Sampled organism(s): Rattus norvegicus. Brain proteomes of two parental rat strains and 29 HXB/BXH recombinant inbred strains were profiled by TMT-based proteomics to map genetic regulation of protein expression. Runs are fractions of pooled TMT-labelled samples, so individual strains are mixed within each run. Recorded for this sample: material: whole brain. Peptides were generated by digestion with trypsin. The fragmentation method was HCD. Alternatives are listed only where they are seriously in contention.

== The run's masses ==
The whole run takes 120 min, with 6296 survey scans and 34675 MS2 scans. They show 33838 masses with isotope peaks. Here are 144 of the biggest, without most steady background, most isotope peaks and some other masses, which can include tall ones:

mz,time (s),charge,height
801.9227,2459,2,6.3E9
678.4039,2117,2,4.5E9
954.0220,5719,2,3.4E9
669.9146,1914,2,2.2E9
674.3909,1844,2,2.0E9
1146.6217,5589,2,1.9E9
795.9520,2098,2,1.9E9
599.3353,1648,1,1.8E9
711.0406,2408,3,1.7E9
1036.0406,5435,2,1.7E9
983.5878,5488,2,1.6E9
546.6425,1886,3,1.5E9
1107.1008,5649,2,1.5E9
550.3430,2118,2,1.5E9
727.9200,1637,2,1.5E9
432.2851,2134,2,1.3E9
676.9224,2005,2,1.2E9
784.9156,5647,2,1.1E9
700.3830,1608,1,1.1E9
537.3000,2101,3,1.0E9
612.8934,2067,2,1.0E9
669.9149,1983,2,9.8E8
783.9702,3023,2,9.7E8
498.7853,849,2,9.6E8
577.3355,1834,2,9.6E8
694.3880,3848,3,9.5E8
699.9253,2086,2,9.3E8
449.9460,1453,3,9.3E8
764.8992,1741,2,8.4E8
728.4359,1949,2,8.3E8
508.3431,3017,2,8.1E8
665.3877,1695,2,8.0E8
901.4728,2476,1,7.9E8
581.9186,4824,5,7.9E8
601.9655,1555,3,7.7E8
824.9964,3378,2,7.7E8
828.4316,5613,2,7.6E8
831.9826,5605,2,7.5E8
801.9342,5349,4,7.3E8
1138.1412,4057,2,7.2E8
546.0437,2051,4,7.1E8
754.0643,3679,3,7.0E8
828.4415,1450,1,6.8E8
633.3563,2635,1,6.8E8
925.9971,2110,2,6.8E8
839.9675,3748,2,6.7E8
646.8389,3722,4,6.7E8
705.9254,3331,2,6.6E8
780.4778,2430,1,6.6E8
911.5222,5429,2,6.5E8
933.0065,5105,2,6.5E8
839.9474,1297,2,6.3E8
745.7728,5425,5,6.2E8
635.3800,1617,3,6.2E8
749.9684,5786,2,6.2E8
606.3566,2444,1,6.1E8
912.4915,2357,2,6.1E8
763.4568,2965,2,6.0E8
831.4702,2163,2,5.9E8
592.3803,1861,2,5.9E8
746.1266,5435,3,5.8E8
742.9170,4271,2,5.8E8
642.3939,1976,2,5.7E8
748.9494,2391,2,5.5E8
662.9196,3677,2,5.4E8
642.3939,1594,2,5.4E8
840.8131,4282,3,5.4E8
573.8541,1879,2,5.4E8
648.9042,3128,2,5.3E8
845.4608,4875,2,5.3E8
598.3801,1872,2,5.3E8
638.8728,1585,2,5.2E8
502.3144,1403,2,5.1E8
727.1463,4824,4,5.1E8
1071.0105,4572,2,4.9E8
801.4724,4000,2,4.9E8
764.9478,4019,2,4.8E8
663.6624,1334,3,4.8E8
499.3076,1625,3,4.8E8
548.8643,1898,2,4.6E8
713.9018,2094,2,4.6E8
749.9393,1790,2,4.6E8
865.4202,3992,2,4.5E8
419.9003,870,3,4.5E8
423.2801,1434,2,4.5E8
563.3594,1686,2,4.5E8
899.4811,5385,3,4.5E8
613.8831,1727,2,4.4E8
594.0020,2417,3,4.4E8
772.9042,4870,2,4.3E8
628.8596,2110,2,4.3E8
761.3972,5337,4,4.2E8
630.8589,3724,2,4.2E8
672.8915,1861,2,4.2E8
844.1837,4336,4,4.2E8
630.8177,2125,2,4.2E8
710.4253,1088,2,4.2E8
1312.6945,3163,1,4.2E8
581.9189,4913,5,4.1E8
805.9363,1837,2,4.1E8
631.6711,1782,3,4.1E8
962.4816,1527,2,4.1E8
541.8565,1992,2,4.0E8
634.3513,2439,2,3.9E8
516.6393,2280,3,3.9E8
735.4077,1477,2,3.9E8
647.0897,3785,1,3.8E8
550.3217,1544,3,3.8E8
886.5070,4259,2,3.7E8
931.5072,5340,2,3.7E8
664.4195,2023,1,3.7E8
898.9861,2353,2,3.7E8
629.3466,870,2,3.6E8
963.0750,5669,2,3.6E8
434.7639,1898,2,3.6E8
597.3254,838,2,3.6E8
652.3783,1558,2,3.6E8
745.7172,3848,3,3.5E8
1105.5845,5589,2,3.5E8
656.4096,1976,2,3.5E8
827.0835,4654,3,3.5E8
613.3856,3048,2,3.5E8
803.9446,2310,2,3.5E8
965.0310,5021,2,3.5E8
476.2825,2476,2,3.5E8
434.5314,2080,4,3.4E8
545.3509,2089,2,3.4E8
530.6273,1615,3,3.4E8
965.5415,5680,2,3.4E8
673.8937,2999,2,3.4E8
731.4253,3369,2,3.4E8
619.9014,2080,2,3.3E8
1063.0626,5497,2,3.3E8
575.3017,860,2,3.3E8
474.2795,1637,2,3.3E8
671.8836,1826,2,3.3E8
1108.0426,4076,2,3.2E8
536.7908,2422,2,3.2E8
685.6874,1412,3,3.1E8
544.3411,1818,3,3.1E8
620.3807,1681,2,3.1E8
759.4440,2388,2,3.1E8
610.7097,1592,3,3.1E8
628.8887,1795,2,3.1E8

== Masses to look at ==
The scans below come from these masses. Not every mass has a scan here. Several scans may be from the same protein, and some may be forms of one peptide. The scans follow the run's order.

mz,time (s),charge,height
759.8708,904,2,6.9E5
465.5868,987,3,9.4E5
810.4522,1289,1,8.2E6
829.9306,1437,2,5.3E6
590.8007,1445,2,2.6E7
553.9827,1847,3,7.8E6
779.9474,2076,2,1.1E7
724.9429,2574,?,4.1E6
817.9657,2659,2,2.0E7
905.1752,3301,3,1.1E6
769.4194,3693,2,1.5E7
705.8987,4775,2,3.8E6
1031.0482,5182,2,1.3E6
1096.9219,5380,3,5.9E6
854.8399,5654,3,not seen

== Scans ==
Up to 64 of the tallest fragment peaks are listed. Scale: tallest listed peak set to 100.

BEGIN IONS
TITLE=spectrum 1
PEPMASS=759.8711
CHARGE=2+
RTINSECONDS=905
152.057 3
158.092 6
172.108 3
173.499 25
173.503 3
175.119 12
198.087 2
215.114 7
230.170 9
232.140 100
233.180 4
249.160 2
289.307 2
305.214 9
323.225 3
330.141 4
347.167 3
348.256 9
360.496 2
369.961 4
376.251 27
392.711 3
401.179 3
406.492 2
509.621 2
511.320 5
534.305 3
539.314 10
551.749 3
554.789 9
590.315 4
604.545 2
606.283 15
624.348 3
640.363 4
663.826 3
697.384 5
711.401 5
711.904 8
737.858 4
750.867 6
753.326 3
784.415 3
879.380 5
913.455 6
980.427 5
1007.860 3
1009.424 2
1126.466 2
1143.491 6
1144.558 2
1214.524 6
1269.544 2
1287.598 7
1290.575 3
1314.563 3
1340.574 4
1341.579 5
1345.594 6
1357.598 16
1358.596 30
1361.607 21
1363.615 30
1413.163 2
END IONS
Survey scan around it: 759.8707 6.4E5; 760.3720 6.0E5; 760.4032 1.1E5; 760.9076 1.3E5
Ranking:
- [TMTpro]-AYTGSESTADGR, almost certain, 99%
Protein: Uncharacterized protein KIAA0930 homolog (Q4G008)
Peak annotations:
| m/z | ion |
|---|---|
| 158.092 | y1-NH3 |
| 175.119 | y1 |
| 215.114 | y2-NH3 |
| 232.140 | y2 |
| 305.214 | tag ion |
| 330.141 | y3-NH3 |
| 347.167 | y3 |
| 348.256 | a1 |
| 376.251 | b1 |
| 401.179 | y4-NH3 |
| 511.320 | a2 |
| 539.314 | b2 |
| 606.283 | y6 |
| 640.363 | b3 |
| 697.384 | b4 |
| 750.867 | prec-H2O²⁺ |
| 784.415 | b5 |
| 879.380 | y9 |
| 913.455 | b6 |
| 980.427 | y10 |
| 1126.466 | y11-NH3 |
| 1143.491 | y11 |
| 1287.598 | b10 |

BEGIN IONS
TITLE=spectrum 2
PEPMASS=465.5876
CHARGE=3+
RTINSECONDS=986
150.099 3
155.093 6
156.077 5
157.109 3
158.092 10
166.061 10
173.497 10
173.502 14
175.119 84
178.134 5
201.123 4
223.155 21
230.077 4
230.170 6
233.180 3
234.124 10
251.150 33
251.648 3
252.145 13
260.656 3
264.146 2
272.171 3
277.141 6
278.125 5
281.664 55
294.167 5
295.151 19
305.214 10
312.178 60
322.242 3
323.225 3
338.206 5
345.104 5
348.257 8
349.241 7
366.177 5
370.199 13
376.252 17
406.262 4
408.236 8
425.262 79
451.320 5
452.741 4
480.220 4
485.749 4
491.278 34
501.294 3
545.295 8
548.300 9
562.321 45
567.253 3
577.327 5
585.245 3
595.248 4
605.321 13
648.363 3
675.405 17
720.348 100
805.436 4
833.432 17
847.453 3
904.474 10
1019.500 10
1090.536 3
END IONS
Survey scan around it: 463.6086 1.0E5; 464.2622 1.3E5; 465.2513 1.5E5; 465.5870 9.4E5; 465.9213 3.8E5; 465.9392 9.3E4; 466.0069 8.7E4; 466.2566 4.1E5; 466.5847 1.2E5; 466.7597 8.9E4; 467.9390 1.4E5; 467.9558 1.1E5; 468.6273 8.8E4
Ranking:
- [TMTpro]-ADGGDIHIHR, almost certain, 99%
Protein: Uncharacterized protein KIAA0930 homolog (Q4G008)
Peak annotations:
| m/z | ion |
|---|---|
| 157.109 | y1-H2O |
| 158.092 | y1-NH3 |
| 175.119 | y1 |
| 223.155 | internal IH-CO |
| 230.077 | internal DGG |
| 251.150 | internal IH |
| 281.664 | y4²⁺ |
| 294.167 | y2-H2O |
| 295.151 | y2-NH3 |
| 305.214 | tag ion |
| 312.178 | y2 |
| 338.206 | y5²⁺ |
| 345.104 | internal DGGD |
| 348.257 | a1 |
| 366.177 | internal DIH |
| 376.252 | b1 |
| 408.236 | y3-NH3 |
| 425.262 | y3 |
| 452.741 | y8²⁺ |
| 485.749 | b7²⁺ |
| 491.278 | b2 |
| 501.294 | internal IHIH |
| 545.295 | y4-NH3 |
| 548.300 | b3 |
| 562.321 | y4 |
| 577.327 | a4 |
| 605.321 | b4 |
| 675.405 | y5 |
| 720.348 | b5 |
| 805.436 | a6 |
| 833.432 | b6 |
| 847.453 | y7 |
| 904.474 | y8 |
| 1019.500 | y9 |

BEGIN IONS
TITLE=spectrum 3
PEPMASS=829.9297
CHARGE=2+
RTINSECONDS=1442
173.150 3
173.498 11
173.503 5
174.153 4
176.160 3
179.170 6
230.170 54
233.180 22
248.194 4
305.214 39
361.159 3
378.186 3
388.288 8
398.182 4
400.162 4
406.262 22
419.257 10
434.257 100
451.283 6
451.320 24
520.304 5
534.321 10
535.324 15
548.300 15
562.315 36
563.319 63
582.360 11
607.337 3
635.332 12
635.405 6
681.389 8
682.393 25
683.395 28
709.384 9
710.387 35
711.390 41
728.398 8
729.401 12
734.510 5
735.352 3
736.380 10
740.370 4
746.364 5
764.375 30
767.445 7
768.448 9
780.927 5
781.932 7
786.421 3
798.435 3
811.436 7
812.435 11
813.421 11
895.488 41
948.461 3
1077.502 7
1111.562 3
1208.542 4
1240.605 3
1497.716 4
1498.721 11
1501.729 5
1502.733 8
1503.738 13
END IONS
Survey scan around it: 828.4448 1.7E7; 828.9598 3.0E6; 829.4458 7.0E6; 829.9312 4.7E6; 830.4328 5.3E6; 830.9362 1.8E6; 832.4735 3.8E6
Ranking:
- [TMTpro]-NESEPSEMK[TMTpro], almost certain, 99%
Protein: Rho GTPase activating protein 32 (Arhgap32, A0ABK0LN08)
Peak annotations:
| m/z | ion |
|---|---|
| 305.214 | tag ion |
| 419.257 | b1 |
| 451.320 | y1 |
| 520.304 | a2 |
| 548.300 | b2 |
| 582.360 | y2 |
| 607.337 | a3 |
| 635.332 | b3 |
| 736.380 | a4 |
| 746.364 | b4-H2O |
| 764.375 | b4 |
| 798.435 | y4 |
| 895.488 | y5 |
| 948.461 | b6 |
| 1077.502 | b7 |
| 1111.562 | y7 |
| 1208.542 | b8 |
| 1240.605 | y8 |

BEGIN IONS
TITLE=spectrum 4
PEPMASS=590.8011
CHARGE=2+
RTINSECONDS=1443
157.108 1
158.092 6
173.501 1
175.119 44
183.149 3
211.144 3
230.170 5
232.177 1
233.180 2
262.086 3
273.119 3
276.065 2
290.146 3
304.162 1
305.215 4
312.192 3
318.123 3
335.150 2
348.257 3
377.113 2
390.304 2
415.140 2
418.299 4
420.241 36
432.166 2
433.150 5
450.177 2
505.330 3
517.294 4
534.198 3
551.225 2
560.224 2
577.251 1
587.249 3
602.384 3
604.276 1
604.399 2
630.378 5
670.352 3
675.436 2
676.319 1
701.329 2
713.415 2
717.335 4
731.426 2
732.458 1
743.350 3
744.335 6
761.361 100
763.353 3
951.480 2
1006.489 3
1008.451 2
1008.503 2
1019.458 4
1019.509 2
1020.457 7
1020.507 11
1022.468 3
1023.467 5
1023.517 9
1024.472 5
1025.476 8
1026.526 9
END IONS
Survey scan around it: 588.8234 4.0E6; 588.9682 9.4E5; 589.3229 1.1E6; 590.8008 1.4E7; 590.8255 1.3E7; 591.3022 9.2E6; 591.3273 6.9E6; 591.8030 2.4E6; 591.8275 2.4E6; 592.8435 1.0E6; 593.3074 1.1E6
Ranking:
- [TMTpro]-DPLTC[Carbamidomethyl]DR, almost certain, 99%
Protein: C-Jun-amino-terminal kinase-interacting protein 3 (Mapk8ip3, E9PSK7)
Peak annotations:
| m/z | ion |
|---|---|
| 157.108 | y1-H2O |
| 158.092 | y1-NH3 |
| 175.119 | y1 |
| 183.149 | internal PL-CO |
| 211.144 | internal PL |
| 262.086 | internal TC[Carbamidomethyl] |
| 273.119 | y2-NH3 |
| 276.065 | internal C[Carbamidomethyl]D |
| 290.146 | y2 |
| 305.215 | tag ion |
| 312.192 | internal PLT |
| 377.113 | internal TC[Carbamidomethyl]D |
| 420.241 | b1 |
| 432.166 | y3-H2O |
| 433.150 | y3-NH3 |
| 450.177 | y3 |
| 517.294 | b2 |
| 534.198 | y4-NH3 |
| 551.225 | y4 |
| 587.249 | internal PLTC[Carbamidomethyl]D |
| 602.384 | a3 |
| 630.378 | b3 |
| 713.415 | b4-H2O |
| 731.426 | b4 |
| 743.350 | y6-H2O |
| 744.335 | y6-NH3 |
| 761.361 | y6 |
| 1006.489 | b6 |
Apparently also in the isolation window: [TMTpro]-LSVAGNC[Carbamidomethyl]R/2 at m/z 590.82, with y2 335.150, b2 505.330, y5 577.251, b3 604.399, b4 675.436, y6 676.319, b5 732.458, y7 763.353

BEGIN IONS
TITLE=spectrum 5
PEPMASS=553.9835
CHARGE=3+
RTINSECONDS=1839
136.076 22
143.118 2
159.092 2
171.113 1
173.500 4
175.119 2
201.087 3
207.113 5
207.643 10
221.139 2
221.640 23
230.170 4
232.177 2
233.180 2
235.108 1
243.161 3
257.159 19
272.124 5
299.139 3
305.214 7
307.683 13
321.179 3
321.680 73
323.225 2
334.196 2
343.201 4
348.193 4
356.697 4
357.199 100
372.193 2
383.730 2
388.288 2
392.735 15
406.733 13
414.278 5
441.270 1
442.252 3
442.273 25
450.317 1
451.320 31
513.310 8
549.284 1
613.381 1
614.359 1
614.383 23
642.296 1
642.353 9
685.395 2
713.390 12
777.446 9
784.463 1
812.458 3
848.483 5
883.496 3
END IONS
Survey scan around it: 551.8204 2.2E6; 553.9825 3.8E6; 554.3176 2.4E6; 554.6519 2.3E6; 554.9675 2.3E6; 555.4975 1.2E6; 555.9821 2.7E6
Ranking:
- [TMTpro]-HAEAVAYYK[TMTpro], almost certain, 99%
Protein: Small glutamine-rich tetratricopeptide repeat-containing protein alpha (Sgta, O70593)
Peak annotations:
| m/z | ion |
|---|---|
| 136.076 | imm. Y |
| 143.118 | internal AV-CO |
| 171.113 | internal AV |
| 201.087 | internal AE |
| 207.113 | internal AY-CO |
| 221.640 | b1²⁺ |
| 235.108 | internal AY |
| 257.159 | b2²⁺ |
| 272.124 | internal AEA |
| 305.214 | tag ion |
| 321.680 | b3²⁺ |
| 348.193 | b4-H2O²⁺ |
| 357.199 | b4²⁺ |
| 406.733 | b5²⁺ |
| 414.278 | a1 |
| 442.252 | b6²⁺ |
| 442.273 | b1 |
| 451.320 | y1 |
| 513.310 | b2 |
| 614.359 | a3 |
| 614.383 | y2 |
| 642.353 | b3 |
| 685.395 | a4 |
| 713.390 | b4 |
| 777.446 | y3 |
| 784.463 | a5 |
| 812.458 | b5 |
| 848.483 | y4 |
| 883.496 | b6 |

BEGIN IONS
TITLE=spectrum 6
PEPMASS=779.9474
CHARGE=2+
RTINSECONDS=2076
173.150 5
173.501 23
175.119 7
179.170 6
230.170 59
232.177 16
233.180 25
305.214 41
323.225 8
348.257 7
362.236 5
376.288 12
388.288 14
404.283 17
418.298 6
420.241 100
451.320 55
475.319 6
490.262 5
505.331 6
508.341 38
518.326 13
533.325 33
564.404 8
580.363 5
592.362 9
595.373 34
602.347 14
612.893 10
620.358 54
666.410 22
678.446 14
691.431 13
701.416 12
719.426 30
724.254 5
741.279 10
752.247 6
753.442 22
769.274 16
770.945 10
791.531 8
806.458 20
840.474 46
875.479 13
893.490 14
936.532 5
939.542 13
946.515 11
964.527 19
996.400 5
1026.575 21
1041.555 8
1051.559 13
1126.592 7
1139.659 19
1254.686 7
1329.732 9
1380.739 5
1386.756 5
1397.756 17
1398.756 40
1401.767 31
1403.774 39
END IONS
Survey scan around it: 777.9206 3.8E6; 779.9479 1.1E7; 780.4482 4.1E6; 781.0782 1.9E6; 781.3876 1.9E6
Ranking:
- [TMTpro]-DLSVSSASGK[TMTpro], almost certain, 99%
Protein: CRK SH3-binding GNRP (Rapgef1, F1M8L9)
Peak annotations:
| m/z | ion |
|---|---|
| 305.214 | tag ion |
| 420.241 | b1 |
| 451.320 | y1 |
| 505.331 | a2 |
| 508.341 | y2 |
| 533.325 | b2 |
| 592.362 | a3 |
| 595.373 | y3 |
| 602.347 | b3-H2O |
| 620.358 | b3 |
| 666.410 | y4 |
| 691.431 | a4 |
| 701.416 | b4-H2O |
| 719.426 | b4 |
| 753.442 | y5 |
| 770.945 | prec-H2O²⁺ |
| 806.458 | b5 |
| 840.474 | y6 |
| 875.479 | b6-H2O |
| 893.490 | b6 |
| 936.532 | a7 |
| 939.542 | y7 |
| 946.515 | b7-H2O |
| 964.527 | b7 |
| 1026.575 | y8 |
| 1051.559 | b8 |
| 1139.659 | y9 |

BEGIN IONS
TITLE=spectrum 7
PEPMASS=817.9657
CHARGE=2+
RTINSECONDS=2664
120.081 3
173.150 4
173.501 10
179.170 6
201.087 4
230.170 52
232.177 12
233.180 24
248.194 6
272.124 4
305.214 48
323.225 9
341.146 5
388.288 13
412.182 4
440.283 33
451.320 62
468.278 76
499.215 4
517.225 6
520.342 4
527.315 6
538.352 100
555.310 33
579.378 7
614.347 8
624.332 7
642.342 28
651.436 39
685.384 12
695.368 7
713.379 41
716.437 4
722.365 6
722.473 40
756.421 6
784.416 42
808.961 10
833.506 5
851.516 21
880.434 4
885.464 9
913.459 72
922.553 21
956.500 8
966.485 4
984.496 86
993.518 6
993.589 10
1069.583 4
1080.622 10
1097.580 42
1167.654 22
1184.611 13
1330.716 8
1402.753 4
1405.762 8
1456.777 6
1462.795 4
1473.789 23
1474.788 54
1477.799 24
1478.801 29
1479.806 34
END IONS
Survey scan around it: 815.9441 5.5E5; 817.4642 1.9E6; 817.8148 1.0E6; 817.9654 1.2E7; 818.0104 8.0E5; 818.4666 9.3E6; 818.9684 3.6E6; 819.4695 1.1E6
Ranking:
- [TMTpro]-YSSAAEAISK[TMTpro], almost certain, 99%
Protein: Carbonic anhydrase 1 (Ca1, B0BNN3)
Peak annotations:
| m/z | ion |
|---|---|
| 201.087 | internal AE |
| 272.124 | internal AAE |
| 305.214 | tag ion |
| 440.283 | a1 |
| 451.320 | y1 |
| 468.278 | b1 |
| 520.342 | y2-H2O |
| 527.315 | a2 |
| 538.352 | y2 |
| 555.310 | b2 |
| 614.347 | a3 |
| 624.332 | b3-H2O |
| 642.342 | b3 |
| 651.436 | y3 |
| 685.384 | a4 |
| 695.368 | b4-H2O |
| 713.379 | b4 |
| 722.473 | y4 |
| 756.421 | a5 |
| 784.416 | b5 |
| 808.961 | prec-H2O²⁺ |
| 833.506 | y5-H2O |
| 851.516 | y5 |
| 885.464 | a6 |
| 913.459 | b6 |
| 922.553 | y6 |
| 956.500 | a7 |
| 966.485 | b7-H2O |
| 984.496 | b7 |
| 993.589 | y7 |
| 1069.583 | a8 |
| 1080.622 | y8 |
| 1097.580 | b8 |
| 1167.654 | y9 |
| 1184.611 | b9 |

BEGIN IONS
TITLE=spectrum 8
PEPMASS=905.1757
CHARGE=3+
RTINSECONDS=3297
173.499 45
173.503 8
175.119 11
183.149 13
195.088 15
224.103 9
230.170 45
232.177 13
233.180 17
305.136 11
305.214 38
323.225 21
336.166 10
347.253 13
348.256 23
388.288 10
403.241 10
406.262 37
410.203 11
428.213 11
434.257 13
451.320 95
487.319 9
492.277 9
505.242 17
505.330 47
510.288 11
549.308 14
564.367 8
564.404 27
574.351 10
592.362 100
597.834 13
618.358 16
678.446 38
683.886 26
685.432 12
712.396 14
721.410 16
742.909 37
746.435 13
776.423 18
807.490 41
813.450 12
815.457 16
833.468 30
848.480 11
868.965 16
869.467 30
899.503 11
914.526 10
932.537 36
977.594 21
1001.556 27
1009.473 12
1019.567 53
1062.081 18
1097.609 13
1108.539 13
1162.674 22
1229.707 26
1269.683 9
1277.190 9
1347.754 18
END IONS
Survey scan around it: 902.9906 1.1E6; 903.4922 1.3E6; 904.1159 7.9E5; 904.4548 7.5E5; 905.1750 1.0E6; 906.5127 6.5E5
Ranking:
- [TMTpro]-TVSPGSVSPIHGQGQAVENLK[TMTpro], almost certain, 99%
Protein: Intersectin 2 (Itsn2, A0A8I6A8K6)
Peak annotations:
| m/z | ion |
|---|---|
| 195.088 | internal HG |
| 305.214 | tag ion |
| 406.262 | b1 |
| 428.213 | internal QAVE |
| 451.320 | y1 |
| 487.319 | b2-H2O |
| 505.330 | b2 |
| 564.367 | a3 |
| 564.404 | y2 |
| 574.351 | b3-H2O |
| 592.362 | b3 |
| 678.446 | y3 |
| 683.886 | b11²⁺ |
| 712.396 | b12²⁺ |
| 742.909 | y11²⁺ |
| 746.435 | b5 |
| 776.423 | b13²⁺ |
| 807.490 | y4 |
| 815.457 | b6-H2O |
| 833.468 | b6 |
| 868.965 | b15²⁺ |
| 869.467 | b15²⁺ 13C |
| 899.503 | prec-NH3³⁺ |
| 914.526 | b7-H2O |
| 932.537 | b7 |
| 977.594 | y6 |
| 1001.556 | b8-H2O |
| 1019.567 | b8 |
| 1162.674 | y8 |
| 1229.707 | b10 |
| 1347.754 | y10 |

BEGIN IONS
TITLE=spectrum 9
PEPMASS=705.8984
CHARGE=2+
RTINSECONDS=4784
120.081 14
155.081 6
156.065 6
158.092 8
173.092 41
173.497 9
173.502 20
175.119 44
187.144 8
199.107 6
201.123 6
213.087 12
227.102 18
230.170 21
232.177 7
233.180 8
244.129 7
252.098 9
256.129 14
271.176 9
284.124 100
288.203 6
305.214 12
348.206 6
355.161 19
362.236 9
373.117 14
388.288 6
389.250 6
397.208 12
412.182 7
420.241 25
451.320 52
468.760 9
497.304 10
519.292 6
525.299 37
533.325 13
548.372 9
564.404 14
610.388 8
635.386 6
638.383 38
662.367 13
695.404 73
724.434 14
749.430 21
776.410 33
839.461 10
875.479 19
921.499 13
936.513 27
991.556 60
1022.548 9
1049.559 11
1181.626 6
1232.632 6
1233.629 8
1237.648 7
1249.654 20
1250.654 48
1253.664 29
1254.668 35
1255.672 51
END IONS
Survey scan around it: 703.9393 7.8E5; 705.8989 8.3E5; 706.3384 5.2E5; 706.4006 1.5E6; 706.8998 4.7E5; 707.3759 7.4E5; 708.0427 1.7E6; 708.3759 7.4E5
Ranking:
- [TMTpro]-DIENVFTIR, almost certain, 99%
Protein: Apoptosis-inducing factor 3 (Aifm3, A0A8I6A793)
Peak annotations:
| m/z | ion |
|---|---|
| 120.081 | imm. F |
| 158.092 | y1-NH3 |
| 175.119 | y1 |
| 271.176 | y2-NH3 |
| 288.203 | y2 |
| 305.214 | tag ion |
| 389.250 | y3 |
| 420.241 | b1 |
| 519.292 | y4-NH3 |
| 533.325 | b2 |
| 635.386 | y5 |
| 662.367 | b3 |
| 749.430 | y6 |
| 776.410 | b4 |
| 875.479 | b5 |
| 991.556 | y8 |
| 1022.548 | b6 |

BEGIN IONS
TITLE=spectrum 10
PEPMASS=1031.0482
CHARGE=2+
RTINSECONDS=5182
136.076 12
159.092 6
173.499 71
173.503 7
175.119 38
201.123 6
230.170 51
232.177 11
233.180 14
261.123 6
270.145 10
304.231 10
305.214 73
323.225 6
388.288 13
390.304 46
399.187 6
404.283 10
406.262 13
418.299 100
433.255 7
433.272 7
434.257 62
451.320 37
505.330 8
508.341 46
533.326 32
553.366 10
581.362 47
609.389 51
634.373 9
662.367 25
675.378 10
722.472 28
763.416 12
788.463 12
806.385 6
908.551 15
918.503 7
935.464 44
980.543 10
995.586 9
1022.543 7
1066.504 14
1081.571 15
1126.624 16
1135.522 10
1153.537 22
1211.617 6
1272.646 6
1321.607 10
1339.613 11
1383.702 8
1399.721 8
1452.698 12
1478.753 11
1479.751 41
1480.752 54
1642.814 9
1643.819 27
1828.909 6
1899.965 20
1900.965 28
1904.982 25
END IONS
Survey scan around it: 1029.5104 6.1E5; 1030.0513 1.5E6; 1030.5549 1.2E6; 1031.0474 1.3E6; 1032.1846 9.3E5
Ranking:
- [TMTpro]-EVETGDMSWLTGK[TMTpro], almost certain, 99%
Protein: Apoptosis-inducing factor 3 (Aifm3, A0A8I6A793)
Peak annotations:
| m/z | ion |
|---|---|
| 159.092 | imm. W |
| 305.214 | tag ion |
| 406.262 | a1 |
| 434.257 | b1 |
| 451.320 | y1 |
| 505.330 | a2 |
| 508.341 | y2 |
| 533.326 | b2 |
| 609.389 | y3 |
| 634.373 | a3 |
| 662.367 | b3 |
| 722.472 | y4 |
| 763.416 | b4 |
| 908.551 | y5 |
| 935.464 | b6 |
| 995.586 | y6 |
| 1066.504 | b7 |
| 1126.624 | y7 |
| 1135.522 | b8-H2O |
| 1153.537 | b8 |
| 1321.607 | b9-H2O |
| 1339.613 | b9 |
| 1399.721 | y10 |
| 1452.698 | b10 |

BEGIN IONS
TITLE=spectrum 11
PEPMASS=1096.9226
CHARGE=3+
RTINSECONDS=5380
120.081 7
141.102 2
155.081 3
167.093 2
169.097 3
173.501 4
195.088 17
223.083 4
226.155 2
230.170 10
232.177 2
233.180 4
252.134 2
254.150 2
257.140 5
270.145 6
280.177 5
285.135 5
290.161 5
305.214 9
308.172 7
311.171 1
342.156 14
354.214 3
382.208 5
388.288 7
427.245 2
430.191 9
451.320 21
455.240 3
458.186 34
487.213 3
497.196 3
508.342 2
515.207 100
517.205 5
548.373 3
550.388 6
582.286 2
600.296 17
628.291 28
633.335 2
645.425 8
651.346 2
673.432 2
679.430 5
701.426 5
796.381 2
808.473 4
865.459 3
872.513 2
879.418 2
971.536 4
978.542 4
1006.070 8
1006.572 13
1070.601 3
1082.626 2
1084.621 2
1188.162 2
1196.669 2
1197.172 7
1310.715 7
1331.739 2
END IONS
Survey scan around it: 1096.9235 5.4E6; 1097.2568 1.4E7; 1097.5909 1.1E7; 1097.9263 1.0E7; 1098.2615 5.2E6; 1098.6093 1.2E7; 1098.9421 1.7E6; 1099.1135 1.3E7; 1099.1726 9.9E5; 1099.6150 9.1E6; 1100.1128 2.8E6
Ranking:
- [Acetyl]-MFHGIPATPGVGAPGNK[TMTpro]PELYEEVK[TMTpro], almost certain, 99%
Protein: Vacuolar protein sorting-associated protein 28 homolog (Vps28, A0A0H2UHM0)
Peak annotations:
| m/z | ion |
|---|---|
| 120.081 | imm. F |
| 141.102 | internal PA-CO |
| 155.081 | internal PG |
| 167.093 | internal HG-CO |
| 169.097 | internal PA |
| 195.088 | internal HG |
| 252.134 | internal PAT-H2O |
| 254.150 | internal PGV |
| 257.140 | internal FH-CO |
| 270.145 | internal PAT |
| 285.135 | internal FH |
| 305.214 | tag ion |
| 308.172 | internal HGI |
| 311.171 | internal PGVG |
| 342.156 | internal FHG |
| 382.208 | internal PGVGA |
| 430.191 | a3 |
| 451.320 | y1 |
| 455.240 | internal FHGI |
| 458.186 | b3 |
| 487.213 | a4 |
| 497.196 | b4-H2O |
| 515.207 | b4 |
| 550.388 | y2 |
| 600.296 | a5 |
| 628.291 | b5 |
| 679.430 | y3 |
| 701.426 | internal PGNK[TMTpro] |
| 796.381 | b7 |
| 808.473 | y4 |
| 879.418 | b8-H2O |
| 971.536 | y5 |
| 1006.070 | y12²⁺ |
| 1006.572 | y12²⁺ 13C |
| 1084.621 | y6 |
| 1188.162 | y17-NH3²⁺ |
| 1196.669 | y17²⁺ |
| 1310.715 | y8 |

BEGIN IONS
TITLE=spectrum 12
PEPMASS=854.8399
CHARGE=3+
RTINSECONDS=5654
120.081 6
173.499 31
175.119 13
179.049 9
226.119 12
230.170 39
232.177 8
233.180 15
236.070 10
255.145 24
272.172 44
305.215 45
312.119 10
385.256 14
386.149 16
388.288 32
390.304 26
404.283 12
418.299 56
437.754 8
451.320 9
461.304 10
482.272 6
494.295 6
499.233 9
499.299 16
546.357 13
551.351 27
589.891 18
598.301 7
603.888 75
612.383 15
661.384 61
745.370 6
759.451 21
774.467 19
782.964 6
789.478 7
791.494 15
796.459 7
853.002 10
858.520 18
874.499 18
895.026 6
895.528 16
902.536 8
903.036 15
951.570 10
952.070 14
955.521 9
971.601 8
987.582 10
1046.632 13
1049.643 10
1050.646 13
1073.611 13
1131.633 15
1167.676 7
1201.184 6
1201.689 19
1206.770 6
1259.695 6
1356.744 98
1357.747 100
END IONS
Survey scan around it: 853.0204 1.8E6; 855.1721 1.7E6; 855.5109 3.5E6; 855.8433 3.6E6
Ranking:
- [TMTpro]-IQDLK[TMTpro]PQC[Carbamidomethyl]IVFLNIPR, almost certain, 99%
Protein: Diacylglycerol kinase zeta (Dgkz, O08560)
Peak annotations:
| m/z | ion |
|---|---|
| 120.081 | imm. F |
| 175.119 | y1 |
| 226.119 | internal PQ |
| 255.145 | y2-NH3 |
| 272.172 | y2 |
| 305.215 | tag ion |
| 385.256 | y3 |
| 386.149 | internal PQC[Carbamidomethyl] |
| 390.304 | a1 |
| 418.299 | b1 |
| 482.272 | y4-NH3 |
| 499.233 | internal PQC[Carbamidomethyl]I |
| 499.299 | y4 |
| 546.357 | b2 |
| 598.301 | internal PQC[Carbamidomethyl]IV |
| 603.888 | b5²⁺ |
| 612.383 | y5 |
| 661.384 | b3 |
| 745.370 | internal PQC[Carbamidomethyl]IVF |
| 759.451 | y6 |
| 774.467 | b4 |
| 789.478 | internal QDLK[TMTpro] |
| 796.459 | b8²⁺ |
| 853.002 | b9²⁺ |
| 858.520 | y7 |
| 895.026 | y12²⁺ |
| 902.536 | b10²⁺ |
| 903.036 | b10²⁺ 13C |
| 951.570 | y13²⁺ |
| 952.070 | y13²⁺ 13C |
| 971.601 | y8 |
| 1131.633 | y9 |
| 1206.770 | b5 |
| 1259.695 | y10 |
| 1356.744 | y11 |
| 1357.747 | y11 13C |

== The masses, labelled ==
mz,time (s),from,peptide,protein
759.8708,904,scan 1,[TMTpro]-AYTGSESTADGR,Uncharacterized protein KIAA0930 homolog (Q4G008)
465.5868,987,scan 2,[TMTpro]-ADGGDIHIHR,Uncharacterized protein KIAA0930 homolog (Q4G008)
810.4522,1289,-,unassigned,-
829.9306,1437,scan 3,[TMTpro]-NESEPSEMK[TMTpro],Arhgap32
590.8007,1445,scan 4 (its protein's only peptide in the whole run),[TMTpro]-DPLTC[Carbamidomethyl]DR,Mapk8ip3 (rests on one peptide)
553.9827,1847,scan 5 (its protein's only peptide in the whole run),[TMTpro]-HAEAVAYYK[TMTpro],Sgta (rests on one peptide)
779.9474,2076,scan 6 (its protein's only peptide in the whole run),[TMTpro]-DLSVSSASGK[TMTpro],Rapgef1 (rests on one peptide)
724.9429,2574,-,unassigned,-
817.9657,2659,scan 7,[TMTpro]-YSSAAEAISK[TMTpro],Ca1
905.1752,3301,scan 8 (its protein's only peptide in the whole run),[TMTpro]-TVSPGSVSPIHGQGQAVENLK[TMTpro],Itsn2 (rests on one peptide)
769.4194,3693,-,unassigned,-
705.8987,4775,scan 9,[TMTpro]-DIENVFTIR,Aifm3
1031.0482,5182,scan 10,[TMTpro]-EVETGDMSWLTGK[TMTpro],Aifm3
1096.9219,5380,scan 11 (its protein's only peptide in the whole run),[Acetyl]-MFHGIPATPGVGAPGNK[TMTpro]PELYEEVK[TMTpro],Vps28 (rests on one peptide)
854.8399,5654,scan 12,[TMTpro]-IQDLK[TMTpro]PQC[Carbamidomethyl]IVFLNIPR,Dgkz

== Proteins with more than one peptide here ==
- Scans 1 and 2: 2 peptides of Uncharacterized protein KIAA0930 homolog (Q4G008). These scans cover residues 60-71 and 126-135 of its 404 residues.
- Scans 9 and 10: 2 peptides of Apoptosis-inducing factor 3 (Aifm3, A0A8I6A793). These scans cover residues 309-317 and 583-595 of its 597 residues.